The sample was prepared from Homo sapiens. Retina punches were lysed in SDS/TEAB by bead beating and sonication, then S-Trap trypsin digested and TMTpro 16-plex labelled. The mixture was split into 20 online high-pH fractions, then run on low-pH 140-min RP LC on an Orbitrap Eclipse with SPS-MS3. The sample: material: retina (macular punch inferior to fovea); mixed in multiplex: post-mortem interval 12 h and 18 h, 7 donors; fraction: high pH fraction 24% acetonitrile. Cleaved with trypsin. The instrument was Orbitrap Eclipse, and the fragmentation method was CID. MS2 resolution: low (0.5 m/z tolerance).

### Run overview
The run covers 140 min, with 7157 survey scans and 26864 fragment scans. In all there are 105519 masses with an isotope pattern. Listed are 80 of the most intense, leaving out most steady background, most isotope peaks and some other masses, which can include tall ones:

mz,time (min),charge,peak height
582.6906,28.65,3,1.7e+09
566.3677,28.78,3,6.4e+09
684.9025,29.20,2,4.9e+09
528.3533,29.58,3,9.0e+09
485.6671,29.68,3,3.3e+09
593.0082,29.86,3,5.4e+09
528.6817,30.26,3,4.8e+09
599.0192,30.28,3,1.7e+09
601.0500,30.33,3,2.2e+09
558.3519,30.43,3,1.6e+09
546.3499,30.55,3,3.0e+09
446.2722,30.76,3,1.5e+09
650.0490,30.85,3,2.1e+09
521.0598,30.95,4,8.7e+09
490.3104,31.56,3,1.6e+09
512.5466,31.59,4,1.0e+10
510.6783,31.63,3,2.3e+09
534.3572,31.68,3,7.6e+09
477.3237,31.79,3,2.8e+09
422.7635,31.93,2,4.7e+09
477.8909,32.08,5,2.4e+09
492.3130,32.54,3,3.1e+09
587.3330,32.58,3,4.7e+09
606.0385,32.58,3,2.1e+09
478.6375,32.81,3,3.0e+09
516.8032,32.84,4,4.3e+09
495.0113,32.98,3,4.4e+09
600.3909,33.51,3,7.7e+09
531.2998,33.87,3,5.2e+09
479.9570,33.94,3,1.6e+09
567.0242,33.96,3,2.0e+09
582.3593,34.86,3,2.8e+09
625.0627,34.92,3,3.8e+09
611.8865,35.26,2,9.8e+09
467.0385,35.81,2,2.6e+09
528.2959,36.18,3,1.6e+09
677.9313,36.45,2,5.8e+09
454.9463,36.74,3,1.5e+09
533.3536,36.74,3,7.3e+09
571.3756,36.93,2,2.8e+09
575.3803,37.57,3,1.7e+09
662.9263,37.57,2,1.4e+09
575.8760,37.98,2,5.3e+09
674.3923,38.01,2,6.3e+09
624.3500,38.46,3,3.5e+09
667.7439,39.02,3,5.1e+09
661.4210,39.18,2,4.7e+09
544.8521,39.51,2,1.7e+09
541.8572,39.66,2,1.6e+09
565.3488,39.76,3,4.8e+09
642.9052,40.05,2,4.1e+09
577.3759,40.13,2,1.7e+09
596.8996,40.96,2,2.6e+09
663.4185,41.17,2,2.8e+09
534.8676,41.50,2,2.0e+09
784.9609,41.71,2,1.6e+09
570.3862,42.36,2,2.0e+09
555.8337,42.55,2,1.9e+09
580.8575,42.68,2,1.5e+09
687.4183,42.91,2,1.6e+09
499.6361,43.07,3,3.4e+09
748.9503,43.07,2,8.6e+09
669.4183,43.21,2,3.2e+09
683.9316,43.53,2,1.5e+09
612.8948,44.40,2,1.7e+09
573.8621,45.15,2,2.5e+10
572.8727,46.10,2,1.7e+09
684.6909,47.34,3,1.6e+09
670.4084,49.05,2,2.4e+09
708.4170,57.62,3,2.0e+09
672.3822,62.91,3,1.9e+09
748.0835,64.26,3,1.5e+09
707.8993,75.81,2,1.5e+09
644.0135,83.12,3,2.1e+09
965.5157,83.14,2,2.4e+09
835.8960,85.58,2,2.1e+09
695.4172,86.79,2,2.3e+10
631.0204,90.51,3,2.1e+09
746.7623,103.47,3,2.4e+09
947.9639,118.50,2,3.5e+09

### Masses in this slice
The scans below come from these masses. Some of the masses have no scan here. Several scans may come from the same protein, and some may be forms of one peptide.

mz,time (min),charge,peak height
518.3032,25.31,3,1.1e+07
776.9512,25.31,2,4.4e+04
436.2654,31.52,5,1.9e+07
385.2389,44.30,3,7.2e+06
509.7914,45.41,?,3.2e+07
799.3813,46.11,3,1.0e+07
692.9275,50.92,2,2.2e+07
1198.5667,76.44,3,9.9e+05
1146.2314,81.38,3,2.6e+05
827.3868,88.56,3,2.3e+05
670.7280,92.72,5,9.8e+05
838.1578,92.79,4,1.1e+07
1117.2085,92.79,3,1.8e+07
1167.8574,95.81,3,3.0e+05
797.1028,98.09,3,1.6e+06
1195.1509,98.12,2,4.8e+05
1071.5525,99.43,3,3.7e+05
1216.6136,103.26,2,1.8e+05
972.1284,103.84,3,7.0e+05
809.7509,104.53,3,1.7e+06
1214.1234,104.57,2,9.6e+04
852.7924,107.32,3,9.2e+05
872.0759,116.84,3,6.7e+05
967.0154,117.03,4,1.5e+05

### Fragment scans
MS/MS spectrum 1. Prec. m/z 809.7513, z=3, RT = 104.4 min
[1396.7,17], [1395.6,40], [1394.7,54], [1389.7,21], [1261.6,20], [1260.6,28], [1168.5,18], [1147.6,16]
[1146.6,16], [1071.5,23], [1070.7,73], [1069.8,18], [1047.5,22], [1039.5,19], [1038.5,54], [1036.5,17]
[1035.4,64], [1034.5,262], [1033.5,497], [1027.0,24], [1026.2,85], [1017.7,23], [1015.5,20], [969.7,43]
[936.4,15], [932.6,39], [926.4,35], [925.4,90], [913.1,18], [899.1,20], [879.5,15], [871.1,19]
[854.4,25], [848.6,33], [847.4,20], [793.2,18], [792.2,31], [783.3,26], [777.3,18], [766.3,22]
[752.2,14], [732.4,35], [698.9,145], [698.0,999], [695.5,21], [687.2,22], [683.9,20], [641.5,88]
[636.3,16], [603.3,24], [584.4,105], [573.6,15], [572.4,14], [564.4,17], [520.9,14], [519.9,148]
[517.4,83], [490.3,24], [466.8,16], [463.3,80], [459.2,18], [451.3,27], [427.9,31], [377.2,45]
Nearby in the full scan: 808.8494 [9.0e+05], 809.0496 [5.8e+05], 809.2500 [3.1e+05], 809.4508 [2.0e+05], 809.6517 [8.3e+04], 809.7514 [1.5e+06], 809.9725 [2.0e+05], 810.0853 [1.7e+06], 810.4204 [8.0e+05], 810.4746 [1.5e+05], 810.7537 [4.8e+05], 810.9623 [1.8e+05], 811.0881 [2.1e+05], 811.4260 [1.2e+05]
Rank 1: [+304.2071]-DSEFAAIENLPGFELLSDR
How sure: very strong
Protein: Transcriptional adapter 2-beta (TADA2B, Q86TJ2)
Ion assignments: y3 377.2 | y4 490.3 | y5 603.3 | y6 732.4 | y9 1033.5 | y9^2 517.4 | y10 1146.6 | y11 1260.6 | y12 1389.7 | y12^2 695.5 | b4 783.3 | b5 854.4 | b6 925.4 | b6^2 463.3 | b7 1038.5 | b7^2 519.9 | b8^2 584.4 | b9^2 641.5 | b10 1394.7 | b10^2 698.0 | b13^2 848.6 | b16^2 1026.2 | b6 isotope 926.4 | y9 isotope 1034.5 | b7 isotope 1039.5 | y11 isotope 1261.6 | b10 isotope 1395.6

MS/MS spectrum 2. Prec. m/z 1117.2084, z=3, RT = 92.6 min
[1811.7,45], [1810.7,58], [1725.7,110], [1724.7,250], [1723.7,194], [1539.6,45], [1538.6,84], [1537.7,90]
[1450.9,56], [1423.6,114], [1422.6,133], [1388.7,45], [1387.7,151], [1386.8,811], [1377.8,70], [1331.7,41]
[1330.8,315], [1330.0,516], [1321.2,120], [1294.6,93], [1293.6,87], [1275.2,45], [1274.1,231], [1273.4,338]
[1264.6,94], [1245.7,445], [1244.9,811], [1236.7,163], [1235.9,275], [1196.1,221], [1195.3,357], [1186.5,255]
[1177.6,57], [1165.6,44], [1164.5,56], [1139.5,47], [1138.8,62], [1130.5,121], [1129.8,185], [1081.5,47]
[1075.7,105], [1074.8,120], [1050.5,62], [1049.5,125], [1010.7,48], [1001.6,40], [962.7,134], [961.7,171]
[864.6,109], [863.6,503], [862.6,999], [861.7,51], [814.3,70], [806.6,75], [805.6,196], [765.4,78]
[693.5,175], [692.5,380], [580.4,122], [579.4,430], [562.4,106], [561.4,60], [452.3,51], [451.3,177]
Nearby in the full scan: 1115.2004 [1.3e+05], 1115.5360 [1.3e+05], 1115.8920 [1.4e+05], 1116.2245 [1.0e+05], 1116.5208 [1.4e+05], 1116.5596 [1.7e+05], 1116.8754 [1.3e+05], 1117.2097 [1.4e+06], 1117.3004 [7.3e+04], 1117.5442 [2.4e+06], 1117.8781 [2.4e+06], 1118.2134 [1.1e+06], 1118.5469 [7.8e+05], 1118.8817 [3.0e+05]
Rank 1: [+304.2071]-LEEEDEDEEDGESGC[+57.0215]TFLVGLIQK[+304.2071]
How sure: very strong
Protein: Calpain-2 catalytic subunit (CAPN2, P17655)
Ion assignments: y1 451.3 | y2 579.4 | y3 692.5 | y4 805.6 | y5 862.6 | y6 961.7 | y7 1074.8 | y12^2 814.3 | b6 1049.5 | b7 1164.5 | b8 1293.6 | b9 1422.6 | b10 1537.7 | b12 1723.7 | b13 1810.7 | b17^2 1138.8 | b18^2 1195.3 | b19^2 1244.9 | b21^2 1330.0 | y2-H2O 561.4 | y2-NH3 562.4 | y20^2 or b20^2 1273.4 | y1 isotope 452.3 | y2 isotope 580.4 | y3 isotope 693.5 | y4 isotope 806.6 | y5 isotope 863.6 | y6 isotope 962.7 | b6 isotope 1050.5 | b7 isotope 1165.6 | b9 isotope 1423.6 | b10 isotope 1538.6 | b12 isotope 1724.7 | b13 isotope 1811.7

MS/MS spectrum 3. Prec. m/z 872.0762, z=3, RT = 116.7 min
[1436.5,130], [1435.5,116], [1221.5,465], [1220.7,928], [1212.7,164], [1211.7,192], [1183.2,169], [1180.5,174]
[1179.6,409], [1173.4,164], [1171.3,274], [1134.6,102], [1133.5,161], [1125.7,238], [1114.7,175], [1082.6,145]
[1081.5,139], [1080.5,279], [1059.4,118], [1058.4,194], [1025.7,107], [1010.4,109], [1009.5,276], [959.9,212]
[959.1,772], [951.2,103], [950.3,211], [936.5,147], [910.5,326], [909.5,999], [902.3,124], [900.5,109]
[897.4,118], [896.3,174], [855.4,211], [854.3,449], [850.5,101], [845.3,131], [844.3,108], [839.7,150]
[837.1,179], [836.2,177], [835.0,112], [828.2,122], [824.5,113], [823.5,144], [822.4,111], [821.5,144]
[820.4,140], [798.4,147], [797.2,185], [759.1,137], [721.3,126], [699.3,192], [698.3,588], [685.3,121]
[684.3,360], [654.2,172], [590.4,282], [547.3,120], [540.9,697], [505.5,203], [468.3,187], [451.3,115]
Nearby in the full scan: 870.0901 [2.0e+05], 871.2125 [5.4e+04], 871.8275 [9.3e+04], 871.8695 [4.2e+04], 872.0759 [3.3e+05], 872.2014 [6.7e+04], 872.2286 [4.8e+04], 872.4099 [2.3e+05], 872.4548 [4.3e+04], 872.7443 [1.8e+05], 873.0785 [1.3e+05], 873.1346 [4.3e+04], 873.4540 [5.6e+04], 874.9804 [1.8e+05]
Rank 1: [+304.2071]-YSEPDLAVDFDNFVC[+47.9847]C[+57.0215]LVR
How sure: strong
Protein: Calpain-1 catalytic subunit (CAPN1, P07384)
Ion assignments: y4 547.3 | y5 698.3 | y6 797.2 | y8 1058.4 | y9 1173.4 | y11 1435.5 | b1 468.3 | b3 684.3 | b5 896.3 | b6 1009.5 | b7 1080.5 | b7^2 540.9 | b8 1179.6 | b10^2 721.3 | b12^2 836.2 | b13^2 909.5 | b14^2 959.1 | b16^2 1114.7 | b17^2 1171.3 | b18^2 1220.7 | b13-H2O^2 900.5 | b18-H2O^2 1211.7 | b3 isotope 685.3 | y5 isotope 699.3 | b5 isotope 897.4 | b6 isotope 1010.4 | y8 isotope 1059.4 | b7 isotope 1081.5 | b8 isotope 1180.5 | y11 isotope 1436.5

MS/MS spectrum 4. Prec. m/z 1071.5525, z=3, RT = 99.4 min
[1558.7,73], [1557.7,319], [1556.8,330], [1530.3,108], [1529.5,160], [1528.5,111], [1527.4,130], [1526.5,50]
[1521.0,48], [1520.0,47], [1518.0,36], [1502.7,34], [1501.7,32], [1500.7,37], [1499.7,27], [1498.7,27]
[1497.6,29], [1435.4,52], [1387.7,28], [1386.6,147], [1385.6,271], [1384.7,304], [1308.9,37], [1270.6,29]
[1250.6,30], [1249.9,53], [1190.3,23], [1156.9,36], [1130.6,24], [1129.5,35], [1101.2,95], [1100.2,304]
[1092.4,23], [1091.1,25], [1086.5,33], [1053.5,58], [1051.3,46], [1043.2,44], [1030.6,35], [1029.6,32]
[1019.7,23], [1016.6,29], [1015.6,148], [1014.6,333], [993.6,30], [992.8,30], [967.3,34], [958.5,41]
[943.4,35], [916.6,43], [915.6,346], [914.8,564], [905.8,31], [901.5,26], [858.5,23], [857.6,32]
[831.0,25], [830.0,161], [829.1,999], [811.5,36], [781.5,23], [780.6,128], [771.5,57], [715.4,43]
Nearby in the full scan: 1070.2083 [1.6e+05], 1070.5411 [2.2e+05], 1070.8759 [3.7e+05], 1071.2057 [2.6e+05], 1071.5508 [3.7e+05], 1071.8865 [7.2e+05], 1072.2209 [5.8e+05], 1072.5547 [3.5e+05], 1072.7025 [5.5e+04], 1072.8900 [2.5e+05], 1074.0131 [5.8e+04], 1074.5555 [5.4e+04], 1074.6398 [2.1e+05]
Rank 1: [+304.2071]-YETLFQALDRN[+0.9840]GDGVVDIGELQEGLR
How sure: strong
Protein: Mitochondrial adenyl nucleotide antiporter SLC25A24 (SLC25A24, Q6NUK1)
Ion assignments: y6 715.4 | y8 901.5 | y9 1014.6 | y10 1129.5 | y13 1384.7 | y14 1499.7 | y15 1556.8 | b4 811.5 | b5 958.5 | b6 1086.5 | b8 1270.6 | b11^2 829.1 | b14^2 943.4 | b17^2 1100.2 | b25^2 1520.0 | y17^2 or b13^2 914.8 | y9 isotope 1015.6 | y10 isotope 1130.6 | y15 isotope 1557.7

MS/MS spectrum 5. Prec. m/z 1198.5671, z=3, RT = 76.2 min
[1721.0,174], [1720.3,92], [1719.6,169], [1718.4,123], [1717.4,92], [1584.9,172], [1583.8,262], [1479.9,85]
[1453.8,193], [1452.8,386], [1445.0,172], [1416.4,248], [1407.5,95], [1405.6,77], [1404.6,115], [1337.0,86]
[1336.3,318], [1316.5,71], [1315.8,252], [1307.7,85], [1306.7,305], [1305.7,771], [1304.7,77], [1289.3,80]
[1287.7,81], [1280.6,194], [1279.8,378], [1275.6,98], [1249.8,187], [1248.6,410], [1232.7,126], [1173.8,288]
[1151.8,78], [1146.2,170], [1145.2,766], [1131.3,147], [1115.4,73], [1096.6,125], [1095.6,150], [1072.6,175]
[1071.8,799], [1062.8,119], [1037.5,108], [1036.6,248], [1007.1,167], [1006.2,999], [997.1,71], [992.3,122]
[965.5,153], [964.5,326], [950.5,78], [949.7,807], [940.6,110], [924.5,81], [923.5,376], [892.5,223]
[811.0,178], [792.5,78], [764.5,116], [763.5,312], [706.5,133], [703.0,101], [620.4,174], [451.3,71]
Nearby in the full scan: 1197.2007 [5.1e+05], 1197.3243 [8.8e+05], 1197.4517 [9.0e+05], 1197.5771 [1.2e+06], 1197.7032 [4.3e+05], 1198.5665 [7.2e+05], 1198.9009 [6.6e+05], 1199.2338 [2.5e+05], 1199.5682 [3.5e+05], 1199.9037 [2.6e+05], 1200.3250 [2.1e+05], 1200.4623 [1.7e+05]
Rank 1: [+304.2071]-SLDQTDMHGDSEYNIMFGPDIC[+57.0215]GPGTK[+304.2071]
How sure: very strong
Protein: Calreticulin (CALR, P27797)
Ion assignments: y1 451.3 | y4 706.5 | y5 763.5 | y6 923.5 | y7 1036.6 | y8 1151.8 | y9 1248.6 | y10 1305.7 | y11 1452.8 | y12 1583.8 | y12^2 792.5 | y21^2 1315.8 | y24^3 992.3 | b3 620.4 | b6 964.5 | b8 1232.7 | b10 1404.6 | b10^2 703.0 | b12^2 811.0 | b13^2 892.5 | b15^2 1006.2 | b16^2 1071.8 | b17^2 1145.2 | b18^2 1173.8 | b20^2 1279.8 | b21^2 1336.3 | b22^2 1416.4 | b23^2 1445.0 | y10-H2O 1287.7 | b14-H2O^2 940.6 | b15-H2O^2 997.1 | b14^2 or y23^3 949.7 | b7 or y17^2 1095.6 | y5 isotope 764.5 | y6 isotope 924.5 | b6 isotope 965.5 | y7 isotope 1037.5 | y9 isotope 1249.8 | y10 isotope 1306.7 | b10 isotope 1405.6 | y11 isotope 1453.8 | y12 isotope 1584.9

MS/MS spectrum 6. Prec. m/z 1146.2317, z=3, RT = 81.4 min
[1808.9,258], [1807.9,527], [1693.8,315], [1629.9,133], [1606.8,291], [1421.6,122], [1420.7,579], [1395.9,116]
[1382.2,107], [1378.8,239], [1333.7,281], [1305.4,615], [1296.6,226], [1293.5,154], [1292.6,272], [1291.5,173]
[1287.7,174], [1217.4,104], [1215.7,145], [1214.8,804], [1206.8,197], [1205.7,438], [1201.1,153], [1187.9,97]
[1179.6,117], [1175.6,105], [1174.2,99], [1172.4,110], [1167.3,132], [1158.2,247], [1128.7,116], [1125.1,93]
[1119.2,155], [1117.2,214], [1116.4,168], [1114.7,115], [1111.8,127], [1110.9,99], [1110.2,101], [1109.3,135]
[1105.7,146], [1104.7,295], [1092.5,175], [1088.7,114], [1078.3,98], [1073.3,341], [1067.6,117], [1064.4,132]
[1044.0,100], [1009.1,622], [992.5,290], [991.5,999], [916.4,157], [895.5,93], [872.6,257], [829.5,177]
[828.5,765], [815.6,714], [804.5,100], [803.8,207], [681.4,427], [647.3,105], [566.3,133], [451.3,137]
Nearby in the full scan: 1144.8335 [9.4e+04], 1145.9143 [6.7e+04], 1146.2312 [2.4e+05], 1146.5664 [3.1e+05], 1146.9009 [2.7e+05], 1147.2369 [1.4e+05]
Rank 1: [+304.2071]-VDQNDN[+0.9840]TSLQWSNPAQQTLYFDDK[+304.2071]
How sure: weak
Other candidates: [+304.2071]-VDQN[+0.9840]DNTSLQWSNPAQQTLYFDDK[+304.2071] - weak
Protein: Cell adhesion molecule 2 (CADM2, Q8N3J6)
Ion assignments under the best match: y1 451.3 | y2 566.3 | y3 681.4 | y4 828.5 | y6 1104.7 | y7 1205.7 | y8 1333.7 | y11 1629.9 | y11^2 815.6 | y12^2 872.6 | y13^2 916.4 | y14^2 1009.1 | y15^2 1073.3 | y21^2 1395.9 | b7 1092.5 | b8 1179.6 | b9 1292.6 | b10 1420.7 | b11 1606.8 | b12 1693.8 | b13 1807.9 | b17^2 1116.4 | b18^2 1167.3 | b20^2 1305.4 | b21^2 1378.8 | b13-H2O^2 895.5 | b18-H2O^2 1158.2 | y5 or b6 991.5 | b19-H2O^2 or y18-H2O^2 1214.8 | y4 isotope 829.5 | y6 isotope 1105.7 | y7 isotope 1206.8 | b9 isotope 1293.5 | b10 isotope 1421.6 | b13 isotope 1808.9

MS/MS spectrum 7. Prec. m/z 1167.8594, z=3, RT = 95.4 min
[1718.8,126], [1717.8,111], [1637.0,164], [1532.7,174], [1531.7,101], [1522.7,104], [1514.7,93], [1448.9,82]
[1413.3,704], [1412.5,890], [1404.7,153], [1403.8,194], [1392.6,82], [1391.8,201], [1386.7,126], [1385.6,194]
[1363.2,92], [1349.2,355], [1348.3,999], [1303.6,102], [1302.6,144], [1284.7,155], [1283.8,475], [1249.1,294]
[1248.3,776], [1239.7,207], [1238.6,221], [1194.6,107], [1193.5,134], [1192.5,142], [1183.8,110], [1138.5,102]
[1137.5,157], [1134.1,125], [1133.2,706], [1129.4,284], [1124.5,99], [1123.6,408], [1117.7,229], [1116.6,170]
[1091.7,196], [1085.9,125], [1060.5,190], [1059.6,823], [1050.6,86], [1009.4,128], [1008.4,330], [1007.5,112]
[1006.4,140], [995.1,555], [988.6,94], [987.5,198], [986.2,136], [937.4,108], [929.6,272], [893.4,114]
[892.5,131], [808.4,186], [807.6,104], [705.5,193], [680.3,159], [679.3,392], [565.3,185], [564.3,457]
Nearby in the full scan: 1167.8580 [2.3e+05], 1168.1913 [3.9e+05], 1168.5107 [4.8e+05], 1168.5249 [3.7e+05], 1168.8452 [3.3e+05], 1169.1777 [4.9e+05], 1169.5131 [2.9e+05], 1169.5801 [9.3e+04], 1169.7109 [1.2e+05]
Rank 1: [+304.2071]-NPWGEVEWTGAWSDSSSEWNNVDPYER
How sure: strong
Protein: Calpain-1 catalytic subunit (CAPN1, P07384)
Ion assignments: y4 564.3 | y5 679.3 | y7 892.5 | y8 1006.4 | y9 1192.5 | y16^2 986.2 | b6 987.5 | b7 1116.6 | b8 1302.6 | b9 1403.8 | b11 1531.7 | b12 1717.8 | b19^2 1248.3 | b22^2 1412.5 | b11-NH3 1514.7 | b15-H2O^2 995.1 | y4 isotope 565.3 | y5 isotope 680.3 | b6 isotope 988.6 | y8 isotope 1007.5 | b8 isotope 1303.6 | b9 isotope 1404.7 | b12 isotope 1718.8

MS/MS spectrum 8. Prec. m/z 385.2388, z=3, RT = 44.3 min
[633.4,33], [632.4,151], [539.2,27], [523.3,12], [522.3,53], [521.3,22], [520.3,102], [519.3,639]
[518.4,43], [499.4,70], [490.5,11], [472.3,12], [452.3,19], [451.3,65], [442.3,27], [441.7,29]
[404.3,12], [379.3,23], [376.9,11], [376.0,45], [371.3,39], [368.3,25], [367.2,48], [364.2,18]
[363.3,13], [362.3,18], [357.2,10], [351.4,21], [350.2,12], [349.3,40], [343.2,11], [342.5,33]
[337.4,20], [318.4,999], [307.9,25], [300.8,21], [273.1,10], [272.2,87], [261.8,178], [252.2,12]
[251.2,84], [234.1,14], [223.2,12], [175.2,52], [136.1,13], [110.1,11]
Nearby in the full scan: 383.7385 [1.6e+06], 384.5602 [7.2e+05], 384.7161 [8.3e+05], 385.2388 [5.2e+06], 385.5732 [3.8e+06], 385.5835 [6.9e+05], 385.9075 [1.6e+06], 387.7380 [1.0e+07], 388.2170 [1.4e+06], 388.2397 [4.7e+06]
Rank 1: [+304.2071]-VDLHLPR
How sure: very strong
Protein: Serpin B3 (SERPINB3, P29508) (or a close relative)
Ion assignments: y1 175.2 | y2 272.2 | y4 522.3 | y4^2 261.8 | y5^2 318.4 | y6^3 251.2 | b2 519.3 | b3 632.4 | b5^2 441.7 | b2 isotope 520.3 | y4 isotope 523.3 | b3 isotope 633.4

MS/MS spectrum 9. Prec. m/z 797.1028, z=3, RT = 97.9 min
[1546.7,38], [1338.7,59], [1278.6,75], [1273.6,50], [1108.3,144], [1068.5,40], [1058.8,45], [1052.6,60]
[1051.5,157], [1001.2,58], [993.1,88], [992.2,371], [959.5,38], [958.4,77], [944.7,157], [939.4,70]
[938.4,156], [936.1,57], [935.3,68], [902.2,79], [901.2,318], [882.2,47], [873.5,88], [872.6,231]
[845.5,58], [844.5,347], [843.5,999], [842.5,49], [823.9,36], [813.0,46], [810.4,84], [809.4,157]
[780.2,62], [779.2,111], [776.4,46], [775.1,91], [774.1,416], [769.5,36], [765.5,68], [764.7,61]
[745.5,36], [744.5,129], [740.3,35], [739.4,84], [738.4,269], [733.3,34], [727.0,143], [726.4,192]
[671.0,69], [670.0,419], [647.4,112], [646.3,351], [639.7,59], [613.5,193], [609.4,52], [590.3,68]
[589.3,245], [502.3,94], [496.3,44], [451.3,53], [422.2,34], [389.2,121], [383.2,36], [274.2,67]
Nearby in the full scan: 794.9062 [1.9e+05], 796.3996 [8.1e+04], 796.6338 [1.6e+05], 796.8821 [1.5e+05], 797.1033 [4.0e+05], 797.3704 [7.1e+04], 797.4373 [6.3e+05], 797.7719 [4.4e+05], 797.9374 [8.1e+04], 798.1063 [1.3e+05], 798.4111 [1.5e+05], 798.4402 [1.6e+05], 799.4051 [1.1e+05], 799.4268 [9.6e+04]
Rank 1: [+304.2071]-GPDGLVPGDLILEYGSLDVR
How sure: very strong
Protein: Disks large homolog 5 (DLG5, Q8TDM6)
Ion assignments: y2 274.2 | y3 389.2 | y4 502.3 | y5 589.3 | y6 646.3 | y7 809.4 | y8 938.4 | y9 1051.5 | y14 1546.7 | y14^2 774.1 | b5 744.5 | b6 843.5 | b10^2 613.5 | b11 1338.7 | b11^2 670.0 | b14^2 872.6 | b15^2 901.2 | b16^2 944.7 | b17^2 1001.2 | b19^2 1108.3 | b17-H2O^2 992.2 | b5-H2O or b12^2 726.4 | y5 isotope 590.3 | y6 isotope 647.4 | b5 isotope 745.5 | y7 isotope 810.4 | b6 isotope 844.5 | y8 isotope 939.4 | y9 isotope 1052.6

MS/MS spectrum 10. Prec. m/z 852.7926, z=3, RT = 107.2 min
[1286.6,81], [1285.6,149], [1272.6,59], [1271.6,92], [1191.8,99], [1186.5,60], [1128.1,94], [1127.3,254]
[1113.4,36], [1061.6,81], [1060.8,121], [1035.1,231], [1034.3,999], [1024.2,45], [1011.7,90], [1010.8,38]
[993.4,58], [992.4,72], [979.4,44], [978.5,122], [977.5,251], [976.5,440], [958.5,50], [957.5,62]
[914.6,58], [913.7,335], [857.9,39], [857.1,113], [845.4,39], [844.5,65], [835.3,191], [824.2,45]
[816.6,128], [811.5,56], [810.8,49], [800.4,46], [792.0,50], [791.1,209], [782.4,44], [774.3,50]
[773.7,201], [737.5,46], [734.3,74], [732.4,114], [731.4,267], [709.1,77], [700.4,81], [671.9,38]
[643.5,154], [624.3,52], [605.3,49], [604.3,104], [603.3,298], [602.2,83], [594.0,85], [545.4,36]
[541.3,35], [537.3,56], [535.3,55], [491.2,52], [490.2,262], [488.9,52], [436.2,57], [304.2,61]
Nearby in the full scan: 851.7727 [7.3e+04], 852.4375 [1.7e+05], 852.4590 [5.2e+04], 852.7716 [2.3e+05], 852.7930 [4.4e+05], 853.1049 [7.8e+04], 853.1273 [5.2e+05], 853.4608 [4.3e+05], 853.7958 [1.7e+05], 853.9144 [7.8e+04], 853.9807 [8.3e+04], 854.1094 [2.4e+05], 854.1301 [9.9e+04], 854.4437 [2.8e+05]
Rank 1: [+304.2071]-DGQELEPLVGEQLLQLWER
How sure: very strong
Protein: 3'-5' RNA helicase YTHDC2 (YTHDC2, Q9H6S0)
Ion assignments: y2 304.2 | y3 490.2 | y4 603.3 | y5 731.4 | y6 844.5 | y7 957.5 | y10 1271.6 | y13^2 791.1 | b3 605.3 | b4 734.3 | b8 1186.5 | b8^2 594.0 | b9 1285.6 | b9^2 643.5 | b10^2 671.9 | b12^2 800.4 | b13^2 857.1 | b14^2 913.7 | b16^2 1034.3 | b17^2 1127.3 | b18^2 1191.8 | b6 or y16^2 976.5 | y3 isotope 491.2 | y4 isotope 604.3 | y5 isotope 732.4 | y6 isotope 845.4 | y10 isotope 1272.6 | b9 isotope 1286.6

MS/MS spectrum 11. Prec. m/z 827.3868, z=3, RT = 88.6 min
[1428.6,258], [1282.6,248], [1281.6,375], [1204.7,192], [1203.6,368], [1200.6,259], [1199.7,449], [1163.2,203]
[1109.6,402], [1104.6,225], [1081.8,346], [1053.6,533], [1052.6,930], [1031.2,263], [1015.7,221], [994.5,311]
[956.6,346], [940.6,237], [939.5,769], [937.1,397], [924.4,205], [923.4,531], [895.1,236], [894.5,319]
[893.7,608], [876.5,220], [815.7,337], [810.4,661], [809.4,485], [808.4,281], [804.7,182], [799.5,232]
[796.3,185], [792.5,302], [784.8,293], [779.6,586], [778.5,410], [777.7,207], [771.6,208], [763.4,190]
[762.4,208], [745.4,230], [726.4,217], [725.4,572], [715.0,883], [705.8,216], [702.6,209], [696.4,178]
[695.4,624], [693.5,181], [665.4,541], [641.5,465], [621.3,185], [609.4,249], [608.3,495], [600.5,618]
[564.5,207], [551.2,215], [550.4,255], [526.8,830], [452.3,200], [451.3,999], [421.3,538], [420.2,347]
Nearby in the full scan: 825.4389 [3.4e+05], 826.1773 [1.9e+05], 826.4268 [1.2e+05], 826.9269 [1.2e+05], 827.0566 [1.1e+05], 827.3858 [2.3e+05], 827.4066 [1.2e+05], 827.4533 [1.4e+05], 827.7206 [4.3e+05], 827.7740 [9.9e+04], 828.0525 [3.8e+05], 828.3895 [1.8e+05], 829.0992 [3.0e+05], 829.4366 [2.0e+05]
Rank 1: [+304.2071]-TMGMVDIFN[+0.9840]GDADLSGMTGSR
How sure: weak
Protein: Serpin B3 (SERPINB3, P29508), if the peptide is right
Ion assignments: y4 420.2 | y6 608.3 | y7 695.4 | y8 808.4 | y9 923.4 | y10 994.5 | y11 1109.6 | y13 1281.6 | y13^2 641.5 | y14 1428.6 | y14^2 715.0 | y15^2 771.6 | b4 725.4 | b6 939.5 | b7 1052.6 | b8 1199.7 | b12^2 779.6 | b14^2 893.7 | b15^2 937.1 | b17^2 1031.2 | b18^2 1081.8 | y14-H2O^2 705.8 | y15-H2O^2 762.4 | b16-H2O^2 956.6 | y6 isotope 609.4 | y7 isotope 696.4 | b4 isotope 726.4 | y9 isotope 924.4 | b6 isotope 940.6 | b7 isotope 1053.6 | b8 isotope 1200.6 | y13 isotope 1282.6

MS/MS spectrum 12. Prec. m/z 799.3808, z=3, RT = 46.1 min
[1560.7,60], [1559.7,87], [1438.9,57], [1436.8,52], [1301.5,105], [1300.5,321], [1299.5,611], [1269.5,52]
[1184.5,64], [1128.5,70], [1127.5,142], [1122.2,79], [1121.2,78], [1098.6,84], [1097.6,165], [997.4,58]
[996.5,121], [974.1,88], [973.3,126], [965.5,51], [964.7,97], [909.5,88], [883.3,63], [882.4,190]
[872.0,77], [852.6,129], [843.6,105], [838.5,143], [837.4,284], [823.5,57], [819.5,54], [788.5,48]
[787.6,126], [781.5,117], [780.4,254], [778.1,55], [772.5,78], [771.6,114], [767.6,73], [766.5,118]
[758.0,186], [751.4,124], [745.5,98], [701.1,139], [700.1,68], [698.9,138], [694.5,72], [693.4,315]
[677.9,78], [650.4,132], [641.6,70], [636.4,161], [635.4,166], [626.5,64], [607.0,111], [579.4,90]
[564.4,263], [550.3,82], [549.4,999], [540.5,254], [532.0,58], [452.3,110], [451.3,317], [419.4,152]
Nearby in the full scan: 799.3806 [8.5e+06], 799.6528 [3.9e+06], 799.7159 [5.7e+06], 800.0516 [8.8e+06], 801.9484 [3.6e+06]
Rank 1: [+304.2071]-M[+15.9949]GGGGAMNMGDPYGSGGQK[+304.2071]
How sure: strong
Other candidates: [+304.2071]-MGGGGAM[+15.9949]NMGDPYGSGGQK[+304.2071] - very weak
Protein: Splicing factor, proline- and glutamine-rich (SFPQ, P23246)
Ion assignments under the best match: y1 451.3 | y2 579.4 | y3 636.4 | y4 693.4 | y5 780.4 | y6 837.4 | y6^2 419.4 | y8 1097.6 | y8^2 549.4 | y9^2 607.0 | y10 1269.5 | y10^2 635.4 | y11^2 701.1 | y12^2 758.0 | y13^2 823.5 | b6 751.4 | b7 882.4 | b8 996.5 | b9 1127.5 | b9^2 564.4 | b10 1184.5 | b11 1299.5 | b11^2 650.4 | b12^2 698.9 | b13 1559.7 | b15^2 852.6 | b17^2 909.5 | y6-H2O 819.5 | y10-H2O^2 626.5 | b13-H2O^2 771.6 | b15-H2O^2 843.6 | b16-H2O^2 872.0 | y18^2 or b18^2 973.3 | y4 isotope 694.5 | y5 isotope 781.5 | y6 isotope 838.5 | b7 isotope 883.3 | b8 isotope 997.4 | y8 isotope 1098.6 | b9 isotope 1128.5 | b11 isotope 1300.5 | b13 isotope 1560.7

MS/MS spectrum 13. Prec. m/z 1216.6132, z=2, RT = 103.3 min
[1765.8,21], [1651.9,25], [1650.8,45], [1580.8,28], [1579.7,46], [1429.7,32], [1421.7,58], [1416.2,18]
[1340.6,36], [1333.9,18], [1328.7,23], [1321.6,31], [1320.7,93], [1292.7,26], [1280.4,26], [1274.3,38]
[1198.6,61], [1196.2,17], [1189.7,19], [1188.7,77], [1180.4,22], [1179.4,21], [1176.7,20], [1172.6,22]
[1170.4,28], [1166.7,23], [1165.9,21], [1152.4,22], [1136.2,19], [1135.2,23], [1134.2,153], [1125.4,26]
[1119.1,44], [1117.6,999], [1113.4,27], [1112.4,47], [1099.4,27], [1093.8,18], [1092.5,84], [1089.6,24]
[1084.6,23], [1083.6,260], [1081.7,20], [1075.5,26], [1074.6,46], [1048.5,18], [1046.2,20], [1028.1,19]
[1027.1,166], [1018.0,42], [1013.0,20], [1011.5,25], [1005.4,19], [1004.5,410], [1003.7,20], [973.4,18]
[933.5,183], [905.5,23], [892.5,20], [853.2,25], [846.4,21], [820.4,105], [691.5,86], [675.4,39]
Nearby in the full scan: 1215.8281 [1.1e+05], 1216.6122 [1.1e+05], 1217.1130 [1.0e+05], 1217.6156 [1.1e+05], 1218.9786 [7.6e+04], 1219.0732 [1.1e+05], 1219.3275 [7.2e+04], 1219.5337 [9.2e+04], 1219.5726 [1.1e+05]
Rank 1: [+304.2071]-GSLLGC[+57.0215]SIDITSAADSEAITF
How sure: strong
Protein: Calpain-2 catalytic subunit (CAPN2, P17655)
Ion assignments: y8 853.2 | y10 1011.5 | y11 1112.4 | y13 1340.6 | b4 675.4 | b6 892.5 | b8 1092.5 | b10 1320.7 | b11 1421.7 | b13 1579.7 | b14 1650.8 | b15 1765.8 | b8-H2O 1074.6 | a10 1292.7 | y11 isotope 1113.4 | b10 isotope 1321.6 | b13 isotope 1580.8 | b14 isotope 1651.9

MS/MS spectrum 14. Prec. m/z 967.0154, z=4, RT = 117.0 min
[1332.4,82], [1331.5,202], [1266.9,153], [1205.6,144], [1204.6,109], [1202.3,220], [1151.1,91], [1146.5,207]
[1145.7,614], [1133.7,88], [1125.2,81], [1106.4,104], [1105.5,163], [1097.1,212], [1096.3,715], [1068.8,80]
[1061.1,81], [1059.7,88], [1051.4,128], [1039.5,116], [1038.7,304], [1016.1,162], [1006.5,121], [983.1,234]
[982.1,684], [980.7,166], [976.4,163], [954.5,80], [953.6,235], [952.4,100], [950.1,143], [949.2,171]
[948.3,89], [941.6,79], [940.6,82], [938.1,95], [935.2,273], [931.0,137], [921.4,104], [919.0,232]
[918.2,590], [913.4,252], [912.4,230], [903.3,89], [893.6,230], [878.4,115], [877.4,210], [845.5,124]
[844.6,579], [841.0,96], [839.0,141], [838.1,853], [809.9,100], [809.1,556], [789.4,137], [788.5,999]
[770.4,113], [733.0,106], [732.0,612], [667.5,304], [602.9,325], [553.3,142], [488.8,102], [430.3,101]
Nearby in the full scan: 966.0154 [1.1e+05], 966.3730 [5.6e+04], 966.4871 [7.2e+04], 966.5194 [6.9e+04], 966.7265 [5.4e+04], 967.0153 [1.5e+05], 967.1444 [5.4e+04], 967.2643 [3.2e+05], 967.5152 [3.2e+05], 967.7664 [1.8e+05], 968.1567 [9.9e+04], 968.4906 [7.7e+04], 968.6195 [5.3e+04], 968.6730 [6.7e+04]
Rank 1: [+304.2071]-AAETTVVEVEEIVDIGAFAPEDIHIPQIYVHR
How sure: very strong
Protein: Succinyl-CoA:3-ketoacid coenzyme A transferase 1, mitochondrial (OXCT1, P55809)
Ion assignments: y7 912.4 | y13^2 809.1 | y14^2 844.6 | y15^2 918.2 | y16^2 953.6 | y17^2 982.1 | y18^2 1038.7 | y19^2 1096.3 | y20^2 1145.7 | y21^2 1202.3 | y22^2 1266.9 | y23^2 1331.5 | b6 877.4 | b7 976.4 | b8 1105.5 | b9 1204.6 | b9^2 602.9 | b10^2 667.5 | b11^2 732.0 | b12^2 788.5 | b13^2 838.1 | b16^2 980.7 | b17^2 1016.1 | b19^2 1125.2 | b6 isotope 878.4 | b8 isotope 1106.4

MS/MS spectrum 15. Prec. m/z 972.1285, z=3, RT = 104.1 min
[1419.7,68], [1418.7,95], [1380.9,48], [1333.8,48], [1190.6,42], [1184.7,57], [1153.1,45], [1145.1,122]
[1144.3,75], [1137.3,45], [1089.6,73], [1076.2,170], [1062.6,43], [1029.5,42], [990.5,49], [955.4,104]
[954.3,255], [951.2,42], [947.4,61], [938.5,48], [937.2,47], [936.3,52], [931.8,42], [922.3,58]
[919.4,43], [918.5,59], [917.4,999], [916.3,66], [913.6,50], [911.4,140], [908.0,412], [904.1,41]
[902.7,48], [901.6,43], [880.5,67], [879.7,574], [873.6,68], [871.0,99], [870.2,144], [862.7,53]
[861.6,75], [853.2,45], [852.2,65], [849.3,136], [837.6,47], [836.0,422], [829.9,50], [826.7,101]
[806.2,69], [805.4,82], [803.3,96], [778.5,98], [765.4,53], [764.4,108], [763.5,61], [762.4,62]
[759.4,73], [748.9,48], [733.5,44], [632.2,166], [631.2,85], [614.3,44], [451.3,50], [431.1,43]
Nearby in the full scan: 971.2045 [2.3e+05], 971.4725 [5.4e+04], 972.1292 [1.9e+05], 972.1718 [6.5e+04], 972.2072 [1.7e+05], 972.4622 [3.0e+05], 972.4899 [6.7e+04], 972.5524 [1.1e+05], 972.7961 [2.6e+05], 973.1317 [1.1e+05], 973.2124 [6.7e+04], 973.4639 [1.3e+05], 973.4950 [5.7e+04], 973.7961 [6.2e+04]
Rank 1: [+304.2071]-LESAGVEVTLDHFEDGFHGC[+57.0215]MIF
How sure: very strong
Protein: Neutral cholesterol ester hydrolase 1 (NCEH1, Q6PIU2)
Ion assignments: y6 764.4 | y7 911.4 | y12^2 748.9 | y15^2 913.6 | y21^2 1184.7 | b5 762.4 | b6 861.6 | b7 990.5 | b8 1089.6 | b9 1190.6 | b11 1418.7 | b12^2 778.5 | b17^2 1076.2 | b20^3 836.0 | b21^3 879.7 | b22^3 917.4 | y16-H2O^2 954.3 | b14-H2O^2 or b14-NH3^2 908.0 | y6 isotope 765.4 | b6 isotope 862.7 | b11 isotope 1419.7

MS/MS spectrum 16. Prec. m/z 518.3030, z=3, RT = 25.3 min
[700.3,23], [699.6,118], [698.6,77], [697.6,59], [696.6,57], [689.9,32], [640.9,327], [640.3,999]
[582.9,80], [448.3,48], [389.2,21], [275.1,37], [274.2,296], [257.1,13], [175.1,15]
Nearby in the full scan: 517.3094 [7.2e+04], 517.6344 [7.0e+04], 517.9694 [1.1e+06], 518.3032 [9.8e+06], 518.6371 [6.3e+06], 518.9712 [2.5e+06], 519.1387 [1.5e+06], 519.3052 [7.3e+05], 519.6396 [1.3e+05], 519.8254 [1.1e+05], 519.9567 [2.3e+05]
Rank 1: [+304.2071]-SAK[+304.2071]PGDDVR
How sure: very strong
Protein: Succinyl-CoA:3-ketoacid coenzyme A transferase 1, mitochondrial (OXCT1, P55809)
Ion assignments: y1 175.1 | y2 274.2 | y3 389.2 | b3^2 448.3 | b6^2 582.9 | b7^2 640.3 | b8^2 689.9

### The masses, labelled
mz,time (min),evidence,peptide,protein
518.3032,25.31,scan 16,[+304.2071]-SAK[+304.2071]PGDDVR,OXCT1
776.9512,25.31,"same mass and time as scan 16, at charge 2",[+304.2071]-SAK[+304.2071]PGDDVR,OXCT1
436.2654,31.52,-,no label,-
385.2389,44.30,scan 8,[+304.2071]-VDLHLPR,SERPINB3 (or a close relative)
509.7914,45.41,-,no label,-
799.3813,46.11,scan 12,[+304.2071]-M[+15.9949]GGGGAMNMGDPYGSGGQK[+304.2071] (site uncertain),SFPQ
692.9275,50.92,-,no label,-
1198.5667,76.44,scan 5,[+304.2071]-SLDQTDMHGDSEYNIMFGPDIC[+57.0215]GPGTK[+304.2071],CALR
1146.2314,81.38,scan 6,[+304.2071]-VDQNDN[+0.9840]TSLQWSNPAQQTLYFDDK[+304.2071] (site uncertain),CADM2
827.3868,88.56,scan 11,[+304.2071]-TMGMVDIFN[+0.9840]GDADLSGMTGSR (only a guess),"SERPINB3, if the peptide is right"
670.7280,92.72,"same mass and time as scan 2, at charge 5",[+304.2071]-LEEEDEDEEDGESGC[+57.0215]TFLVGLIQK[+304.2071],CAPN2
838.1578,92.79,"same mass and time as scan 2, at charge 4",[+304.2071]-LEEEDEDEEDGESGC[+57.0215]TFLVGLIQK[+304.2071],CAPN2
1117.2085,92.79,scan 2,[+304.2071]-LEEEDEDEEDGESGC[+57.0215]TFLVGLIQK[+304.2071],CAPN2
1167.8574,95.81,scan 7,[+304.2071]-NPWGEVEWTGAWSDSSSEWNNVDPYER,CAPN1
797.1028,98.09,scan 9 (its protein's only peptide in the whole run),[+304.2071]-GPDGLVPGDLILEYGSLDVR,DLG5 (rests on one peptide)
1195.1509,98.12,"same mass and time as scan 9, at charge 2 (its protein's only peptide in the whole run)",[+304.2071]-GPDGLVPGDLILEYGSLDVR,DLG5 (rests on one peptide)
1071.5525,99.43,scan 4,[+304.2071]-YETLFQALDRN[+0.9840]GDGVVDIGELQEGLR,SLC25A24
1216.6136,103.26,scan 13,[+304.2071]-GSLLGC[+57.0215]SIDITSAADSEAITF,CAPN2
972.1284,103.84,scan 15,[+304.2071]-LESAGVEVTLDHFEDGFHGC[+57.0215]MIF,NCEH1
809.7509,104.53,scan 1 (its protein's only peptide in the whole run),[+304.2071]-DSEFAAIENLPGFELLSDR,TADA2B (rests on one peptide)
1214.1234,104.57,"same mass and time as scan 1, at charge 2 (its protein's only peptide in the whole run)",[+304.2071]-DSEFAAIENLPGFELLSDR,TADA2B (rests on one peptide)
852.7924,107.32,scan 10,[+304.2071]-DGQELEPLVGEQLLQLWER,YTHDC2
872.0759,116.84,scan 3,[+304.2071]-YSEPDLAVDFDNFVC[+47.9847]C[+57.0215]LVR,CAPN1
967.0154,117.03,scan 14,[+304.2071]-AAETTVVEVEEIVDIGAFAPEDIHIPQIYVHR,OXCT1

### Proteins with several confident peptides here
- Scans 2 and 13: 2 peptides of Calpain-2 catalytic subunit (CAPN2, P17655). These scans cover residues 235-255 and 391-414 of its 700 residues.
- Scans 3 and 7: 2 peptides of Calpain-1 catalytic subunit (CAPN1, P07384). These scans cover residues 296-322 and 663-681 of its 714 residues.
- Scans 14 and 16: 2 peptides of Succinyl-CoA:3-ketoacid coenzyme A transferase 1, mitochondrial (OXCT1, P55809). These scans cover residues 237-268 and 294-302 of its 520 residues.